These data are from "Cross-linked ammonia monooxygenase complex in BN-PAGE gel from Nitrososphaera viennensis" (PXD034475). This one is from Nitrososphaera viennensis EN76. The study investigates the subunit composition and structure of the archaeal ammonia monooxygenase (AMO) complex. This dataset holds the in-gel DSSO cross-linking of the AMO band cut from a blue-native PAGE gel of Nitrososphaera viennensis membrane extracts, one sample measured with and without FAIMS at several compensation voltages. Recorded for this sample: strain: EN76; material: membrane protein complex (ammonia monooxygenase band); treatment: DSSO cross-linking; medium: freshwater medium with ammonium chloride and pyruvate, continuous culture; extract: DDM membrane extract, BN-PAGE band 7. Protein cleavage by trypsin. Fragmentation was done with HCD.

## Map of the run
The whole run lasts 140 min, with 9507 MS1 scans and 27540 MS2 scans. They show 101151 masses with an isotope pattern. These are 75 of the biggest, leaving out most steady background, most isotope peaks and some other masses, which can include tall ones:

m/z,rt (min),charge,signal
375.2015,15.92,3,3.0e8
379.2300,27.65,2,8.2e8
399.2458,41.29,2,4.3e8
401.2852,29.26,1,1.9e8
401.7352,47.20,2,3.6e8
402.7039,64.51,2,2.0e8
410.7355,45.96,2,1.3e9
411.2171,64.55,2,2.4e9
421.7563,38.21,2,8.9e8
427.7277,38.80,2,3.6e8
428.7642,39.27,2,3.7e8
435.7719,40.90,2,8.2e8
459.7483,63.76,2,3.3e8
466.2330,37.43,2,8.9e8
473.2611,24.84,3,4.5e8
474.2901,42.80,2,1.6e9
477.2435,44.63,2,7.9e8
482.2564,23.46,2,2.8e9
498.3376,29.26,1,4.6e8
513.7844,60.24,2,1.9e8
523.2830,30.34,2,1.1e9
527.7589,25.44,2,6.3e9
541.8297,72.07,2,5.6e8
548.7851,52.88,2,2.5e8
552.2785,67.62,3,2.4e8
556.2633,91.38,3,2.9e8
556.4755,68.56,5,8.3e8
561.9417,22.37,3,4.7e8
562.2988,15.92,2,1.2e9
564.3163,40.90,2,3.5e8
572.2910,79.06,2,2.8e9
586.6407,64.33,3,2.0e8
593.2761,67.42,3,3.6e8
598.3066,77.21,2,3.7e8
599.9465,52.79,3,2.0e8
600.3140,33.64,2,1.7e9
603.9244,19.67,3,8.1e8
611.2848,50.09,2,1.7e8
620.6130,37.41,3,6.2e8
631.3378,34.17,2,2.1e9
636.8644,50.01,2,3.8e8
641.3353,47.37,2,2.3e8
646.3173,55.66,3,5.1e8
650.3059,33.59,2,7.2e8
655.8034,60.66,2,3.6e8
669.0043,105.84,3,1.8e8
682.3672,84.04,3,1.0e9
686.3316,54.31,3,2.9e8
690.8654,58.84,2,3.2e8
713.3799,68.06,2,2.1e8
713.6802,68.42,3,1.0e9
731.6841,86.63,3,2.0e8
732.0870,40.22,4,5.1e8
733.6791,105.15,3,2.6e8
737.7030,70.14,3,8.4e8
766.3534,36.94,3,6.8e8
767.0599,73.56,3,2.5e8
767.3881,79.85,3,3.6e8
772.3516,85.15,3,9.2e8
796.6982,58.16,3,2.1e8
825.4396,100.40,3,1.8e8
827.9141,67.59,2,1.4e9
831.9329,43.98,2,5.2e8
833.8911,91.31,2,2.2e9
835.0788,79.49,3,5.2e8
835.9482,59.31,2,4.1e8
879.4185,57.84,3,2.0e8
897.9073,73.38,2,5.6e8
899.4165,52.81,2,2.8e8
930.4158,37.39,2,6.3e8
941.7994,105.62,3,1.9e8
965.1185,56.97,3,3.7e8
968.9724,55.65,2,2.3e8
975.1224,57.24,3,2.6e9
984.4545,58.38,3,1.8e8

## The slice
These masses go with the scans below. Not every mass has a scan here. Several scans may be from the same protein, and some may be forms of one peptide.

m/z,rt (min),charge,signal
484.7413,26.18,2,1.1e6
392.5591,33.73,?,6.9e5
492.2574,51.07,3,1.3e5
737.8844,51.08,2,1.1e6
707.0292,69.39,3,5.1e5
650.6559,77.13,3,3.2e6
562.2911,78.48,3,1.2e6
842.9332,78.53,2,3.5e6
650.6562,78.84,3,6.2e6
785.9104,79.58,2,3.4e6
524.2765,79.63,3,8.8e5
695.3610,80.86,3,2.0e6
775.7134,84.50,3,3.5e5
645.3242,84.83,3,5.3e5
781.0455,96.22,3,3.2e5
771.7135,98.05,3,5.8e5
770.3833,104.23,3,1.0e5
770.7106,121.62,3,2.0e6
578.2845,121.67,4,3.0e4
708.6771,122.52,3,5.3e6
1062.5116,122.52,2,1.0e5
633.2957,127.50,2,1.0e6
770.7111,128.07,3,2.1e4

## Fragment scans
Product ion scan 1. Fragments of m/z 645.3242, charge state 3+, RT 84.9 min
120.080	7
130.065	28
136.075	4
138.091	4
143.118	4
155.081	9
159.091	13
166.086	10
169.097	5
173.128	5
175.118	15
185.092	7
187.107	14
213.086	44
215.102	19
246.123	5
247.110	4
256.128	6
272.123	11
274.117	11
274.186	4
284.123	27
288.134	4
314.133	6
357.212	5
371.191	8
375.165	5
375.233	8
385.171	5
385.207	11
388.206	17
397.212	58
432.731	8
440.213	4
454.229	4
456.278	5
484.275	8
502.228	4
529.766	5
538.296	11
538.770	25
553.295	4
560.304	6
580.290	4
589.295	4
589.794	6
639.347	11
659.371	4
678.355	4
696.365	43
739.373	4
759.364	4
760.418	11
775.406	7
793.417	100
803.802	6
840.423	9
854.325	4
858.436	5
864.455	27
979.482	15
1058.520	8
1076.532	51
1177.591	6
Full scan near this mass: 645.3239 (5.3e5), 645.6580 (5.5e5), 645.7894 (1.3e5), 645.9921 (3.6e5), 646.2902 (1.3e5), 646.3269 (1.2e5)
Fragment ions: 136.075 is imm Y; 155.081 is int(PG); 159.091 is imm W; 169.097 is int(AP); 175.118 is y1; 185.092 is int(PD-CO); 187.107 is a2; 213.086 is int(PD); 215.102 is b2; 246.123 is int(SW-CO); 256.128 is int(PGT); 272.123 is int(DVG); 274.117 is int(SW); 274.186 is y2; 284.123 is int(PDA); 288.134 is int(WT); 314.133 is int(TPD); 357.212 is int(VGLS); 371.191 is b4; 375.165 is int(SWT); 375.233 is y3; 385.171 is int(TPDA); 385.207 is int(DVGL); 388.206 is y7-H2O(2+); 397.212 is y7(2+); 432.731 is y8(2+); 456.278 is a5; 484.275 is b5; 529.766 is y10-H2O(2+); 538.296 is y4; 538.770 is y10(2+); 553.295 is b6-H2O; 580.290 is y11-H2O(2+); 589.295 is y11(2+); 639.347 is y5; 678.355 is y6-H2O; 696.365 is y6; 739.373 is b7-H2O; 775.406 is y7-H2O; 793.417 is y7; 840.423 is b8-H2O; 858.436 is b8; 864.455 is y8; 979.482 is y9; 1058.520 is y10-H2O; 1076.532 is y10; 1177.591 is y11
Top hit: VDVGLSWTPDAPGTYTVR [99%]
Source protein: Uncharacterized protein (NVIE_016740, A0A060HS03)

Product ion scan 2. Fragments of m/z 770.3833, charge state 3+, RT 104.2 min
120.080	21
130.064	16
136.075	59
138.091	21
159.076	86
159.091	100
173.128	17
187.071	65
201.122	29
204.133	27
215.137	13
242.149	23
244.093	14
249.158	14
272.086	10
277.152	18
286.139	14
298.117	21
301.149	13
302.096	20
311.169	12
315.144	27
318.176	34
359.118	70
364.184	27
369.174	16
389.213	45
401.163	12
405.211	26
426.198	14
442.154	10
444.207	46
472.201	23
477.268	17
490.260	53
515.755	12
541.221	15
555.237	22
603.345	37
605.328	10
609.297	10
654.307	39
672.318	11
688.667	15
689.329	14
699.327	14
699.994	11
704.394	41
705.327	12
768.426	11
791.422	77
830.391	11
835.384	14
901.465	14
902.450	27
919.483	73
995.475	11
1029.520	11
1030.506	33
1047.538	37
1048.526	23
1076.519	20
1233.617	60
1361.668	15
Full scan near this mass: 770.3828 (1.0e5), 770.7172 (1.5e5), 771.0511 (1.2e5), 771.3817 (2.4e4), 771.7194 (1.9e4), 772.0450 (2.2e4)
Fragment ions: 136.075 is imm Y; 159.076 is a2; 159.091 is imm W; 173.128 is int(TV-CO); 187.071 is b2; 201.122 is int(TV); 204.133 is y2; 215.137 is int(IT); 242.149 is int(LQ); 244.093 is int(ADG); 249.158 is int(YL-CO); 277.152 is int(YL); 286.139 is int(DGI); 301.149 is y3-NH3; 302.096 is b3; 315.144 is int(QW); 318.176 is y3; 359.118 is b4; 364.184 is int(TVY); 389.213 is y4; 405.211 is int(YLQ); 444.207 is a5; 472.201 is b5; 477.268 is int(ITVY); 490.260 is y5; 515.755 is y10-NH3(2+); 555.237 is b6-H2O; 603.345 is y6; 654.307 is b7-H2O; 672.318 is b7; 704.394 is y7; 791.422 is y8; 835.384 is b8; 901.465 is y9-H2O; 902.450 is y9-NH3; 919.483 is y9; 1029.520 is y10-H2O; 1030.506 is y10-NH3; 1047.538 is y10; 1048.526 is a10; 1076.519 is b10; 1233.617 is y11; 1361.668 is y12
Top hit: DADGITVYLQWQQSTLTANGK [99%]
Source protein: Uncharacterized protein (NVIE_016740, A0A060HS03)

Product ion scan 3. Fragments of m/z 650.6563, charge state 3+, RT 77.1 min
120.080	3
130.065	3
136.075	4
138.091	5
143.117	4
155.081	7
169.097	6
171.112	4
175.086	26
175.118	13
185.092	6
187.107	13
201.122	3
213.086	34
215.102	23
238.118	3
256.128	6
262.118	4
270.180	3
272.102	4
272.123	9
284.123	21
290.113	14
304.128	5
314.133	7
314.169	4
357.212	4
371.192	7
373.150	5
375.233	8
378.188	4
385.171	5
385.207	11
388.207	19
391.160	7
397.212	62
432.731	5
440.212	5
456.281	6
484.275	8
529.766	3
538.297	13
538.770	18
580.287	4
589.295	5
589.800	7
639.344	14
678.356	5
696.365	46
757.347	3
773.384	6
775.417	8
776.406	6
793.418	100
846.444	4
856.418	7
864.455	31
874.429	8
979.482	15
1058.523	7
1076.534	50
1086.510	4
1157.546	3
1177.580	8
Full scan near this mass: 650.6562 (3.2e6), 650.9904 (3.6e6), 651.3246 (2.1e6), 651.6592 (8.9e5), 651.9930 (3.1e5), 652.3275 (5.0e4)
Relative to scan 1, this peptide measures about 16.00 Da heavier. The peaks in common include that scan's y7(2+), y8, y8(2+), y9, y10, y10(2+), y11 and y11(2+). Shifted by that mass: that scan's b8 to 874.429.
Fragment ions: 136.075 is imm Y; 143.117 is int(GL-CO); 155.081 is int(PG); 169.097 is int(AP); 171.112 is int(GL); 175.118 is y1; 185.092 is int(PD-CO); 187.107 is a2; 201.122 is int(LS); 213.086 is int(PD); 215.102 is b2; 238.118 is int(PGT-H2O); 256.128 is int(PGT); 262.118 is int(SW(+15.99)-CO); 270.180 is int(VGL); 272.102 is int(SW(+15.99)-H2O); 272.123 is int(DVG); 284.123 is int(PDA); 290.113 is int(SW(+15.99)); 304.128 is int(W(+15.99)T); 314.133 is int(TPD); 314.169 is b3; 357.212 is int(VGLS); 371.192 is b4; 373.150 is int(SW(+15.99)T-H2O); 375.233 is y3; 385.171 is int(TPDA); 385.207 is int(DVGL); 388.207 is y7-H2O(2+); 391.160 is int(SW(+15.99)T); 397.212 is y7(2+); 432.731 is y8(2+); 456.281 is a5; 484.275 is b5; 529.766 is y10-H2O(2+); 538.297 is y4; 538.770 is y10(2+); 580.287 is y11-H2O(2+); 589.295 is y11(2+); 589.800 is y11(2+) M+1; 639.344 is y5; 678.356 is y6-H2O; 696.365 is y6; 773.384 is b7; 793.418 is y7; 846.444 is y8-H2O; 856.418 is b8-H2O; 864.455 is y8; 874.429 is b8; 979.482 is y9; 1058.523 is y10-H2O; 1076.534 is y10; 1086.510 is b10; 1157.546 is b11; 1177.580 is y11
Top hit: VDVGLSW(+15.99)TPDAPGTYTVR [75%]
Source protein: Uncharacterized protein (NVIE_016740, A0A060HS03), if the peptide is right

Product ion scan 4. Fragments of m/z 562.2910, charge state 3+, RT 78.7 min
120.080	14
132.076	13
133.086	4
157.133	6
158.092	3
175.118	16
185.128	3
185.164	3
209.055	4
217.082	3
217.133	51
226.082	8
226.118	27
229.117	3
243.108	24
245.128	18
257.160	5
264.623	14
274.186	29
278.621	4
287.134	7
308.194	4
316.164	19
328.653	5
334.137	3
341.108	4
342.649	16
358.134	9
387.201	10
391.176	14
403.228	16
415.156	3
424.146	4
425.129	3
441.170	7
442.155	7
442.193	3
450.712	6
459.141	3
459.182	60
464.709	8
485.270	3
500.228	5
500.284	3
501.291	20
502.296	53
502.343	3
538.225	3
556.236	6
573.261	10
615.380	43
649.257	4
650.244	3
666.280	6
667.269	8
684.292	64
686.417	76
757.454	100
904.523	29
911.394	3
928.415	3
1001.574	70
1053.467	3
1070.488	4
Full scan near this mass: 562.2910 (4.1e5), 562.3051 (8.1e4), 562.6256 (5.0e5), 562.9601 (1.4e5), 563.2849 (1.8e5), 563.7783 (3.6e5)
Fragment ions: 120.080 is imm F; 157.133 is int(AI-CO); 158.092 is y1-NH3; 175.118 is y1; 185.128 is int(AI); 217.082 is int(DT); 217.133 is int(PF-CO); 226.082 is b2-NH3; 226.118 is int(PQ); 229.117 is int(VE); 243.108 is b2; 245.128 is int(PF); 257.160 is y2-NH3; 274.186 is y2; 308.194 is y5(2+); 316.164 is int(PFA); 341.108 is b3-NH3; 358.134 is b3; 387.201 is int(PFAA); 403.228 is y3; 441.170 is b4-H2O; 442.155 is b4-NH3; 442.193 is int(QDTP); 459.182 is b4; 485.270 is y4-NH3; 500.284 is int(PFAAI); 501.291 is y9(2+); 502.296 is y4; 538.225 is b5-H2O; 556.236 is b5; 615.380 is y5; 666.280 is b6-H2O; 667.269 is b6-NH3; 684.292 is b6; 686.417 is y6; 757.454 is y7; 904.523 is y8; 911.394 is b8-NH3; 928.415 is b8; 1001.574 is y9; 1053.467 is b10-NH3; 1070.488 is b10
Top hit: NQDTPQPFAAIVEVR [99%]
Source protein: Uncharacterized protein (NVIE_016740, A0A060HS03)

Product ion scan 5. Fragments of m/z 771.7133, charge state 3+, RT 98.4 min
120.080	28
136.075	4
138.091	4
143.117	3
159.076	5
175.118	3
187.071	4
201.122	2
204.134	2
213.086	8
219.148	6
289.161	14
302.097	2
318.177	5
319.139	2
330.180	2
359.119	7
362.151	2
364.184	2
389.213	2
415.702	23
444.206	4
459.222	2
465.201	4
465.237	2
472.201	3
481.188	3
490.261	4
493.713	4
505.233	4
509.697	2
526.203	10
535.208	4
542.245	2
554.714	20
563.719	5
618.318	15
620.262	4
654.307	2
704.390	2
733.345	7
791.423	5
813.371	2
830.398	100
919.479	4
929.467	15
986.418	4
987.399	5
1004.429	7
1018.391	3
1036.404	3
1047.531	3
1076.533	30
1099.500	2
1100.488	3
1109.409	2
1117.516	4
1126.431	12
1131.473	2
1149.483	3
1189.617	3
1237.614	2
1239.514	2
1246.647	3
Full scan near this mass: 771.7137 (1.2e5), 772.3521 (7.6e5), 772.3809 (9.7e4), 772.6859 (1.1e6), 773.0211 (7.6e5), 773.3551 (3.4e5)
Relative to scan 2, this peptide measures about 3.99 Da heavier. Recurring here: that scan's y2, y3, y4, y5, y7, y8, y9 and y10. Moved by the same mass: that scan's y11 to 1237.614.
Fragment ions: 136.075 is imm Y; 159.076 is a2; 187.071 is b2; 204.134 is y2; 302.097 is b3; 318.177 is y3; 359.119 is b4; 389.213 is y4; 444.206 is a5; 472.201 is b5; 490.261 is y5; 654.307 is b7-H2O; 704.390 is y7; 791.423 is y8; 919.479 is y9; 1047.531 is y10; 1237.614 is y11
Top hit: DADGITVYLQW(+3.99)QQSTLTANGK [75%]
Source protein: Uncharacterized protein (NVIE_016740, A0A060HS03), if the peptide is right

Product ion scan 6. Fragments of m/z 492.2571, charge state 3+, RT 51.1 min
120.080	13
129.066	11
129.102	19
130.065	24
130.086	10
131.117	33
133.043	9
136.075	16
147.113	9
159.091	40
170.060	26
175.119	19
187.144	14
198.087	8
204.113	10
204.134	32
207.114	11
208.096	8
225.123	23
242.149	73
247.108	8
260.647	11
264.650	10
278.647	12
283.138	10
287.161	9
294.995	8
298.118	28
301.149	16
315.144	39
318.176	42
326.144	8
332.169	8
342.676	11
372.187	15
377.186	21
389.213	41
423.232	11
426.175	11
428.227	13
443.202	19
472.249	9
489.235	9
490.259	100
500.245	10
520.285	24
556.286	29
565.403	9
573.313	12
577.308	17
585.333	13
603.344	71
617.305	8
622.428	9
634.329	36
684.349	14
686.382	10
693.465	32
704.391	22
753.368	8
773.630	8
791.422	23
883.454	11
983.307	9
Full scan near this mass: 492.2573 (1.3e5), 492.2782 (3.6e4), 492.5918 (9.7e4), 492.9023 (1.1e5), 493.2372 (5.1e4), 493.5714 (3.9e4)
Relative to scan 2, this peptide measures about 834.38 Da lighter. Recurring here: that scan's y2, y3, y4, y5, y6, y7 and y8.
Fragment ions: 129.102 is y1-H2O; 130.086 is y1-NH3; 147.113 is y1; 159.091 is imm W; 204.134 is y2; 225.123 is b2-NH3; 242.149 is b2; 301.149 is y3-NH3; 315.144 is int(QW); 318.176 is y3; 372.187 is y4-NH3; 389.213 is y4; 428.227 is b3; 443.202 is int(QWQ); 472.249 is y5-H2O; 490.259 is y5; 556.286 is b4; 585.333 is y6-H2O; 603.344 is y6; 684.349 is b5; 686.382 is y7-H2O; 704.391 is y7; 753.368 is b6-H2O; 791.422 is y8
Top hit: LQWQQSTLTANGK [99%]
Source protein: Uncharacterized protein (NVIE_016740, A0A060HS03)

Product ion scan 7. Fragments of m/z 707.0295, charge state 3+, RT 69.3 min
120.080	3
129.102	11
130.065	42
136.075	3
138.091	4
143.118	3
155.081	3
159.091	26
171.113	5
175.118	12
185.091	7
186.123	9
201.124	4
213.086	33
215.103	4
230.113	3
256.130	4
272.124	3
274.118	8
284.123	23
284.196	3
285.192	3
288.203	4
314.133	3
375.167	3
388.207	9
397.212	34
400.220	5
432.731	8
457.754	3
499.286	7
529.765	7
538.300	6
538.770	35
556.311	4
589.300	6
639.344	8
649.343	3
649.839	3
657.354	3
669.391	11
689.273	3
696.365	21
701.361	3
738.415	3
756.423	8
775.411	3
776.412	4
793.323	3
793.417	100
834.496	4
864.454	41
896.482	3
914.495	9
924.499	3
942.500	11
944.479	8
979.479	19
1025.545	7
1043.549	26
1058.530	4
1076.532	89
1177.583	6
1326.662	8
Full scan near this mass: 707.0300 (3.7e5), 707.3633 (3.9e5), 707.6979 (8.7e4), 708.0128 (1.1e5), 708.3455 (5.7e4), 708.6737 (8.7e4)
Relative to scan 1, the neutral mass is about 185.12 Da heavier. The peaks in common include scan 1's y7(2+), y8, y8(2+), y9, y10, y10(2+), y11 and y11(2+). Shifted by that mass: scan 1's b2 to 400.220 (b4 here), b4 to 556.311 (b6 here), b5 to 669.391 (b7 here), b8 to 1043.549 (b10 here).
Fragment ions: 136.075 is imm Y; 143.118 is int(GL-CO); 155.081 is int(PG); 159.091 is imm W; 171.113 is int(GL); 175.118 is y1; 185.091 is int(PD-CO); 186.123 is b2; 201.124 is int(LS); 213.086 is int(PD); 215.103 is int(VD); 256.130 is int(PGT); 272.124 is int(DVG); 274.118 is int(SW); 284.123 is int(PDA); 285.192 is b3; 314.133 is int(TPD); 375.167 is int(SWT); 388.207 is y7-H2O(2+); 397.212 is y7(2+); 400.220 is b4; 432.731 is y8(2+); 499.286 is b5; 529.765 is y10-H2O(2+); 538.300 is y4; 538.770 is y10(2+); 556.311 is b6; 589.300 is y11(2+); 639.344 is y5; 669.391 is b7; 696.365 is y6; 701.361 is p-NH3(3+); 738.415 is b8-H2O; 756.423 is b8; 775.411 is y7-H2O; 793.417 is y7; 864.454 is y8; 924.499 is b9-H2O; 942.500 is b9; 979.479 is y9; 1025.545 is b10-H2O; 1043.549 is b10; 1058.530 is y10-H2O; 1076.532 is y10; 1177.583 is y11; 1326.662 is b13
Top hit: GKVDVGLSWTPDAPGTYTVR [99%]
Source protein: Uncharacterized protein (NVIE_016740, A0A060HS03)

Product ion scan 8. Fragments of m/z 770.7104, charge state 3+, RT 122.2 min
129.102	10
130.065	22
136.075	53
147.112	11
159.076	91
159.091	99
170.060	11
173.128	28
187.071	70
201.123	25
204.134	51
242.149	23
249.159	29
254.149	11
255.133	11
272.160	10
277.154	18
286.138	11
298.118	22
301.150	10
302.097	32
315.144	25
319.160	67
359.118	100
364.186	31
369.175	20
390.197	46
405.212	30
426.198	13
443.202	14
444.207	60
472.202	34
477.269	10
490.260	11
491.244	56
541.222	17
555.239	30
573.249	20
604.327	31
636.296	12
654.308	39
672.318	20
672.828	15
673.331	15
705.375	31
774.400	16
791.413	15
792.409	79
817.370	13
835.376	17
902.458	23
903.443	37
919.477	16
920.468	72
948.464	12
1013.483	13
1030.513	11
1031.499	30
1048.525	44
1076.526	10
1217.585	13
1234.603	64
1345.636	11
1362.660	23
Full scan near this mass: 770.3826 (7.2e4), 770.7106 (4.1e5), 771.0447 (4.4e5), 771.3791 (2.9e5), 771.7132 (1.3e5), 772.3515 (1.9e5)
Compared with scan 2, the neutral mass is about 0.98 Da heavier. Shared peaks include that scan's b2, b3, b4, b5, b7, b8, b10 and y2. Moved by the same mass: that scan's y3 to 319.160, y4 to 390.197, y5 to 491.244, y6 to 604.327, y7 to 705.375.
Fragment ions: 129.102 is y1-H2O; 136.075 is imm Y; 147.112 is y1; 159.076 is a2; 159.091 is imm W; 173.128 is int(TV-CO); 187.071 is b2; 201.123 is int(TV); 204.134 is y2; 242.149 is int(LQ); 249.159 is int(YL-CO); 254.149 is int(GIT-H2O); 272.160 is int(GIT); 277.154 is int(YL); 286.138 is int(DGI); 301.150 is y3-H2O; 302.097 is b3; 315.144 is int(QW); 319.160 is y3; 359.118 is b4; 364.186 is int(TVY); 390.197 is y4; 405.212 is int(YLQ); 443.202 is int(QWQ); 444.207 is a5; 472.202 is b5; 477.269 is int(ITVY); 491.244 is y5; 555.239 is b6-H2O; 573.249 is b6; 604.327 is y6; 654.308 is b7-H2O; 672.318 is b7; 672.828 is y12-H2O(2+); 673.331 is y12-H2O(2+) M+1; 705.375 is y7; 774.400 is y8-H2O; 792.409 is y8; 817.370 is b8-H2O; 835.376 is b8; 902.458 is y9-H2O; 903.443 is y9-NH3; 920.468 is y9; 948.464 is b9; 1030.513 is y10-H2O; 1031.499 is y10-NH3; 1048.525 is y10; 1076.526 is b10; 1217.585 is y11-NH3; 1234.603 is y11; 1345.636 is y12-NH3; 1362.660 is y12
Top hit: DADGITVYLQWQQSTLTAN(+0.98)GK [99%]
Source protein: Uncharacterized protein (NVIE_016740, A0A060HS03)

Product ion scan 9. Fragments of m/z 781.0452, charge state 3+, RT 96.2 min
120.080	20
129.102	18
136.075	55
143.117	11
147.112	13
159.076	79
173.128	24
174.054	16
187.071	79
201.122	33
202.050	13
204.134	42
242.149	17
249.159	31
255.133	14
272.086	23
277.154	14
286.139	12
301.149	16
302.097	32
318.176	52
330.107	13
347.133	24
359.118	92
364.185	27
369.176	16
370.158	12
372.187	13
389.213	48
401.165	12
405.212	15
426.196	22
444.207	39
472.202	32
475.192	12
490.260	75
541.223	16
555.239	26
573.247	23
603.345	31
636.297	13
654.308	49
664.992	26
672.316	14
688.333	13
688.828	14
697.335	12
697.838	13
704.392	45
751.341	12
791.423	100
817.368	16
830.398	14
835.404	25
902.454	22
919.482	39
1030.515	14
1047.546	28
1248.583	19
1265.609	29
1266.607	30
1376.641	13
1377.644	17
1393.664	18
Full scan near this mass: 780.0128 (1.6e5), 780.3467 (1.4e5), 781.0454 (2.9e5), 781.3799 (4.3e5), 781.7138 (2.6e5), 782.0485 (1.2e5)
Compared with scan 2, this peptide measures about 31.99 Da heavier. The peaks in common include that scan's y3, y4, y5, y6, y7, y8, y9 and y10. Moved by the same mass: scan 2's y11 to 1265.609, y12 to 1393.664.
Fragment ions: 129.102 is y1-H2O; 136.075 is imm Y; 147.112 is y1; 159.076 is a2; 173.128 is int(TV-CO); 187.071 is b2; 201.122 is int(TV); 204.134 is y2; 242.149 is int(LQ); 249.159 is int(YL-CO); 277.154 is int(YL); 286.139 is int(DGI); 301.149 is y3-NH3; 302.097 is b3; 318.176 is y3; 347.133 is int(QW(+31.99)); 359.118 is b4; 364.185 is int(TVY); 372.187 is y4-NH3; 389.213 is y4; 405.212 is int(YLQ); 444.207 is a5; 472.202 is b5; 475.192 is int(QW(+31.99)Q); 490.260 is y5; 555.239 is b6-H2O; 573.247 is b6; 603.345 is y6; 654.308 is b7-H2O; 672.316 is b7; 688.333 is y12-H2O(2+); 688.828 is y12-NH3(2+); 697.335 is y12(2+); 697.838 is y12(2+) M+1; 704.392 is y7; 791.423 is y8; 817.368 is b8-H2O; 835.404 is y14(2+); 902.454 is y9-NH3; 919.482 is y9; 1030.515 is y10-NH3; 1047.546 is y10; 1248.583 is y11-NH3; 1265.609 is y11; 1266.607 is y11 M+1; 1376.641 is y12-NH3; 1377.644 is y12-NH3 M+1; 1393.664 is y12
Top hit: DADGITVYLQW(+31.99)QQSTLTANGK [90%]
Source protein: Uncharacterized protein (NVIE_016740, A0A060HS03)

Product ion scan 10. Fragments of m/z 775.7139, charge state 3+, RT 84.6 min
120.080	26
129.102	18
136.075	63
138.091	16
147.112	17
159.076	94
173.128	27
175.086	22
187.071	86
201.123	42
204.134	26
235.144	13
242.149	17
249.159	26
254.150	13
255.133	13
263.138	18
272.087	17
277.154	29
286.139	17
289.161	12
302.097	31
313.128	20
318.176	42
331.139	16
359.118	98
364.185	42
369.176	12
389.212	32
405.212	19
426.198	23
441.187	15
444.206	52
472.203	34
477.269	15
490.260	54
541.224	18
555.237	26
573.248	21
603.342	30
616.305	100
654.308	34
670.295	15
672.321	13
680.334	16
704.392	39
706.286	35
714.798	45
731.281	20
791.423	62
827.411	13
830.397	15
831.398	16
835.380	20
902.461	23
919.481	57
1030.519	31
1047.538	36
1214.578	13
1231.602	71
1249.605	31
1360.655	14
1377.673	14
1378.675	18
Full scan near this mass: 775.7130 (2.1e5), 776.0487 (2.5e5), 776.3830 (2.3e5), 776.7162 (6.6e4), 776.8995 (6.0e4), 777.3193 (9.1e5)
Compared with scan 2, the neutral mass is about 15.99 Da heavier. Recurring here: scan 2's y3, y4, y5, y6, y7, y8, y9 and y10. Shifted by that mass: that scan's y11 to 1249.605, y12 to 1377.673.
Fragment ions: 129.102 is y1-H2O; 136.075 is imm Y; 147.112 is y1; 159.076 is a2; 173.128 is int(TV-CO); 187.071 is b2; 201.123 is int(TV); 204.134 is y2; 235.144 is int(VY-CO); 242.149 is int(LQ); 249.159 is int(YL-CO); 263.138 is int(VY); 277.154 is int(YL); 286.139 is int(DGI); 302.097 is b3; 318.176 is y3; 331.139 is int(QW(+15.99)); 359.118 is b4; 364.185 is int(TVY); 389.212 is y4; 405.212 is int(YLQ); 444.206 is a5; 472.203 is b5; 477.269 is int(ITVY); 490.260 is y5; 555.237 is b6-H2O; 573.248 is b6; 603.342 is y6; 616.305 is y11-H2O(2+); 654.308 is b7-H2O; 672.321 is b7; 680.334 is y12-H2O(2+); 704.392 is y7; 791.423 is y8; 827.411 is y14(2+); 835.380 is b8; 902.461 is y9-NH3; 919.481 is y9; 1030.519 is y10-NH3; 1047.538 is y10; 1231.602 is y11-H2O; 1249.605 is y11; 1360.655 is y12-NH3; 1377.673 is y12; 1378.675 is y12 M+1
Top hit: DADGITVYLQW(+15.99)QQSTLTANGK [90%]
Source protein: Uncharacterized protein (NVIE_016740, A0A060HS03)

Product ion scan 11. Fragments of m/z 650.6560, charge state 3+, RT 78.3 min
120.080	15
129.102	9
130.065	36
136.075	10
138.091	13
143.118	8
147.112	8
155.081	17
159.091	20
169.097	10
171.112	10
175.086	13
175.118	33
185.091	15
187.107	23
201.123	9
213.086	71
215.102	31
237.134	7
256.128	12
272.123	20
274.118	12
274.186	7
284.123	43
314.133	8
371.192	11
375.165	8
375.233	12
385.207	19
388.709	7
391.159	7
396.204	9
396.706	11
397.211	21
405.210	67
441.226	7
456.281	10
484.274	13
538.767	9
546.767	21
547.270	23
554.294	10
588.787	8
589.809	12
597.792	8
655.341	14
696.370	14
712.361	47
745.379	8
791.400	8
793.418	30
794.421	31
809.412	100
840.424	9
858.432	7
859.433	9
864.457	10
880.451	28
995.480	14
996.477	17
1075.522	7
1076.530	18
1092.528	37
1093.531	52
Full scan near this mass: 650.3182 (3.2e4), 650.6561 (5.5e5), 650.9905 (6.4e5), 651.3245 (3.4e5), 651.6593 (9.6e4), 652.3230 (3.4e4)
Fragment ions: nothing assigned
Top hit: unidentified

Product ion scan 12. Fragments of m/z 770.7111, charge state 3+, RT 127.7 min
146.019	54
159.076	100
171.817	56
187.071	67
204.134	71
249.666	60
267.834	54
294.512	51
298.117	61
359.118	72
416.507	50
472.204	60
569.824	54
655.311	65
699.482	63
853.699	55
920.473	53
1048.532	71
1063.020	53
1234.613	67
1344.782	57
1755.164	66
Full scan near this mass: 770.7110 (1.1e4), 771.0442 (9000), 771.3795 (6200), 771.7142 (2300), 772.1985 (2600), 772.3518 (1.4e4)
The same precursor as scan 8, but 6 min later. Shared peaks include that scan's b2, b4, b5, y2, y9, y10 and y11.
Fragment ions: 159.076 is a2; 187.071 is b2; 204.134 is y2; 359.118 is b4; 472.204 is b5; 920.473 is y9; 1048.532 is y10; 1234.613 is y11
Top hit: DADGITVYLQWQQSTLTAN(+0.98)GK [85%]
Source protein: Uncharacterized protein (NVIE_016740, A0A060HS03)

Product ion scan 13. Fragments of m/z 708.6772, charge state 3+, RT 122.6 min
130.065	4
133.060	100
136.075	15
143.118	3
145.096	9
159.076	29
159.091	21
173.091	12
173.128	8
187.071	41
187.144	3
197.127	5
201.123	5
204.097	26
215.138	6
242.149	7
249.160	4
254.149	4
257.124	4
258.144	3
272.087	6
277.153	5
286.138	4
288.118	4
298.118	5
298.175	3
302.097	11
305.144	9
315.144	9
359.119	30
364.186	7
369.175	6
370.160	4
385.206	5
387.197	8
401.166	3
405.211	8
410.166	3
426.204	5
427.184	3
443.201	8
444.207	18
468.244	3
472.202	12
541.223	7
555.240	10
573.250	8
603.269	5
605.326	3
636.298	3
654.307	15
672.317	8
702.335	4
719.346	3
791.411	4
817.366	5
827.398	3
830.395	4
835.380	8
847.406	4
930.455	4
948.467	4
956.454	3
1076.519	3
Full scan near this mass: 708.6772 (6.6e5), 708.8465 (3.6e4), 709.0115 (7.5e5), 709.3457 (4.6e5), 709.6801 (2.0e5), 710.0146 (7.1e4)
Relative to scan 2, the neutral mass is about 185.12 Da lighter. The peaks in common include that scan's b2, b3, b4, b5, b7, b8 and b10. Moved by the same mass: that scan's y3 to 133.060 (y1 here), y4 to 204.097 (y2 here), y5 to 305.144 (y3 here).
Fragment ions: 133.060 is y1; 136.075 is imm Y; 145.096 is int(TA-CO); 159.076 is a2; 159.091 is imm W; 173.091 is int(TA); 173.128 is int(TV-CO); 187.071 is b2; 187.144 is int(IT-CO); 197.127 is int(IT-H2O); 201.123 is int(TV); 204.097 is y2; 215.138 is int(IT); 242.149 is int(LQ); 249.160 is int(YL-CO); 257.124 is int(QQ); 277.153 is int(YL); 286.138 is int(DGI); 288.118 is y3-NH3; 302.097 is b3; 305.144 is y3; 315.144 is int(QW); 359.119 is b4; 364.186 is int(TVY); 405.211 is int(YLQ); 443.201 is int(QWQ); 444.207 is a5; 472.202 is b5; 555.240 is b6-H2O; 573.250 is b6; 654.307 is b7-H2O; 672.317 is b7; 817.366 is b8-H2O; 835.380 is b8; 930.455 is b9-H2O; 948.467 is b9; 1076.519 is b10
Top hit: DADGITVYLQWQQSTLTAN [99%]
Source protein: Uncharacterized protein (NVIE_016740, A0A060HS03)

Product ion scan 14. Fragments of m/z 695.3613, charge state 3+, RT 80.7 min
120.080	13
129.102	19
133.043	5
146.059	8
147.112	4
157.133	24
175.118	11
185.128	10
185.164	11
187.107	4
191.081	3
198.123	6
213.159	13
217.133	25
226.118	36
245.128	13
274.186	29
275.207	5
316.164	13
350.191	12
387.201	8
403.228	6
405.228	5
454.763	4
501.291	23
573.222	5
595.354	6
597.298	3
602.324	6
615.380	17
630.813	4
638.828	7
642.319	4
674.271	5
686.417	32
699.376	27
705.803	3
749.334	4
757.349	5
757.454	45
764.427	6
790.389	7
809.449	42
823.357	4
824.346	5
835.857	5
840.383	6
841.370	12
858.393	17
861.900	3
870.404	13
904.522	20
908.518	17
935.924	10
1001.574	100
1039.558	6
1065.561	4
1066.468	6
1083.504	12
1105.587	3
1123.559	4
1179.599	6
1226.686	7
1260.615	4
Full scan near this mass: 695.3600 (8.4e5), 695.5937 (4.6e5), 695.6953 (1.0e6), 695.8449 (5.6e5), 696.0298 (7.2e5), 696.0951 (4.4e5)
Compared with scan 4, the neutral mass is about 399.21 Da heavier. Shared peaks include that scan's y2, y3, y5, y6, y7, y8, y9 and y9(2+). Shifted by that mass: scan 4's b2 to 642.319 (b6 here), b3 to 757.349 (b7 here), b4 to 858.393 (b8 here), b6 to 1083.504 (b10 here).
Fragment ions: 120.080 is imm F; 157.133 is a2; 175.118 is y1; 185.128 is b2; 185.164 is int(IV-CO); 198.123 is int(PQ-CO); 213.159 is int(IV); 217.133 is int(PF-CO); 226.118 is int(PQ); 245.128 is int(PF); 274.186 is y2; 316.164 is int(PFA); 387.201 is int(PFAA); 403.228 is y3; 501.291 is y9(2+); 615.380 is y5; 642.319 is b6; 686.417 is y6; 757.349 is b7; 757.454 is y7; 840.383 is b8-H2O; 841.370 is b8-NH3; 858.393 is b8; 904.522 is y8; 1001.574 is y9; 1066.468 is b10-NH3; 1083.504 is b10; 1226.686 is y11
Top hit: AITNNQDTPQPFAAIVEVR [99%]
Source protein: Uncharacterized protein (NVIE_016740, A0A060HS03)

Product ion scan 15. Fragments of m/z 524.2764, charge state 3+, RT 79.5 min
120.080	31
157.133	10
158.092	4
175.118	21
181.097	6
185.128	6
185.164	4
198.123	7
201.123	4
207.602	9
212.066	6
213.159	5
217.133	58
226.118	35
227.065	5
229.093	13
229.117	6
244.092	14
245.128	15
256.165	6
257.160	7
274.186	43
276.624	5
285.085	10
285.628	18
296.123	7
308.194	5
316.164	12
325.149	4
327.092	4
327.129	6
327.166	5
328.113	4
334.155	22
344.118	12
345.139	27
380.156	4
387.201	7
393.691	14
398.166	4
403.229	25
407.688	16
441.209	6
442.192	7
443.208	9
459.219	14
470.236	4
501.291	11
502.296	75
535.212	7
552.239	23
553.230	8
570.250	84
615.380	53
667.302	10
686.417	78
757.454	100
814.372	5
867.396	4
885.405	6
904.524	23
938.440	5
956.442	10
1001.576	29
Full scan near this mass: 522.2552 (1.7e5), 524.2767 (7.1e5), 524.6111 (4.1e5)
Compared with scan 4, the neutral mass is about 114.04 Da lighter. Shared peaks include that scan's y4, y5, y5(2+), y6, y7, y8, y9 and y9(2+). Moved by the same mass: scan 4's b3 to 244.092 (b2 here), b4 to 345.139 (b3 here), b5 to 442.192 (b4 here), b6 to 570.250 (b5 here), b8 to 814.372 (b7 here).
Fragment ions: 120.080 is imm F; 157.133 is int(AI-CO); 158.092 is y1-NH3; 175.118 is y1; 185.128 is int(AI); 185.164 is int(IV-CO); 198.123 is int(PQ-CO); 201.123 is int(VE-CO); 213.159 is int(IV); 217.133 is int(PF-CO); 226.118 is int(PQ); 227.065 is b2-NH3; 229.117 is int(VE); 244.092 is b2; 245.128 is int(PF); 256.165 is int(AAI); 257.160 is y2-NH3; 274.186 is y2; 308.194 is y5(2+); 316.164 is int(PFA); 327.129 is b3-H2O; 327.166 is int(TPQ); 328.113 is b3-NH3; 345.139 is b3; 387.201 is int(PFAA); 403.229 is y3; 442.192 is b4; 470.236 is int(PQPF); 501.291 is y9(2+); 502.296 is y4; 552.239 is b5-H2O; 570.250 is b5; 615.380 is y5; 667.302 is b6; 686.417 is y6; 757.454 is y7; 814.372 is b7; 867.396 is b8-H2O; 885.405 is b8; 904.524 is y8; 938.440 is b9-H2O; 956.442 is b9; 1001.576 is y9
Top hit: QDTPQPFAAIVEVR [99%]
Source protein: Uncharacterized protein (NVIE_016740, A0A060HS03)

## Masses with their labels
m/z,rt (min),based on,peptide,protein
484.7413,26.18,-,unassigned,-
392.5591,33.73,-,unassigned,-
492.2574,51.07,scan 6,LQWQQSTLTANGK,Uncharacterized protein (A0A060HS03)
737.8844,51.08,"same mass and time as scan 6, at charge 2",LQWQQSTLTANGK,Uncharacterized protein (A0A060HS03)
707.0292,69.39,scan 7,GKVDVGLSWTPDAPGTYTVR,Uncharacterized protein (A0A060HS03)
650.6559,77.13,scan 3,VDVGLSW(+15.99)TPDAPGTYTVR (uncertain),"Uncharacterized protein (A0A060HS03), if the peptide is right"
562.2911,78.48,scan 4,NQDTPQPFAAIVEVR,Uncharacterized protein (A0A060HS03)
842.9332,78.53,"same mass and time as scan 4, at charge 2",NQDTPQPFAAIVEVR,Uncharacterized protein (A0A060HS03)
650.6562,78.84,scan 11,unassigned,-
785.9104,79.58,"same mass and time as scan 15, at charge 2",QDTPQPFAAIVEVR,Uncharacterized protein (A0A060HS03)
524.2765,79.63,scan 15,QDTPQPFAAIVEVR,Uncharacterized protein (A0A060HS03)
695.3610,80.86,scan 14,AITNNQDTPQPFAAIVEVR,Uncharacterized protein (A0A060HS03)
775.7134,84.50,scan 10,DADGITVYLQW(+15.99)QQSTLTANGK,Uncharacterized protein (A0A060HS03)
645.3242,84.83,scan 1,VDVGLSWTPDAPGTYTVR,Uncharacterized protein (A0A060HS03)
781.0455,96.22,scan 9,DADGITVYLQW(+31.99)QQSTLTANGK,Uncharacterized protein (A0A060HS03)
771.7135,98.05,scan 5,DADGITVYLQW(+3.99)QQSTLTANGK (uncertain),"Uncharacterized protein (A0A060HS03), if the peptide is right"
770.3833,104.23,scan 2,DADGITVYLQWQQSTLTANGK,Uncharacterized protein (A0A060HS03)
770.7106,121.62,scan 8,DADGITVYLQWQQSTLTAN(+0.98)GK,Uncharacterized protein (A0A060HS03)
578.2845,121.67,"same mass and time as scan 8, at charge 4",DADGITVYLQWQQSTLTAN(+0.98)GK,Uncharacterized protein (A0A060HS03)
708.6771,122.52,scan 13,DADGITVYLQWQQSTLTAN,Uncharacterized protein (A0A060HS03)
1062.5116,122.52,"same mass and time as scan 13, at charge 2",DADGITVYLQWQQSTLTAN,Uncharacterized protein (A0A060HS03)
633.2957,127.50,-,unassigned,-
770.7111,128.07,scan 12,DADGITVYLQWQQSTLTAN(+0.98)GK,Uncharacterized protein (A0A060HS03)

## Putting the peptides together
- Scans 1, 2, 4, 6, 7, 8, 9, 10, 12, 13, 14 and 15: 8 peptides of Uncharacterized protein (NVIE_016740, A0A060HS03). These scans cover residues 1121-1178 of its 1202 residues. Scans 3 and 5 may belong here too.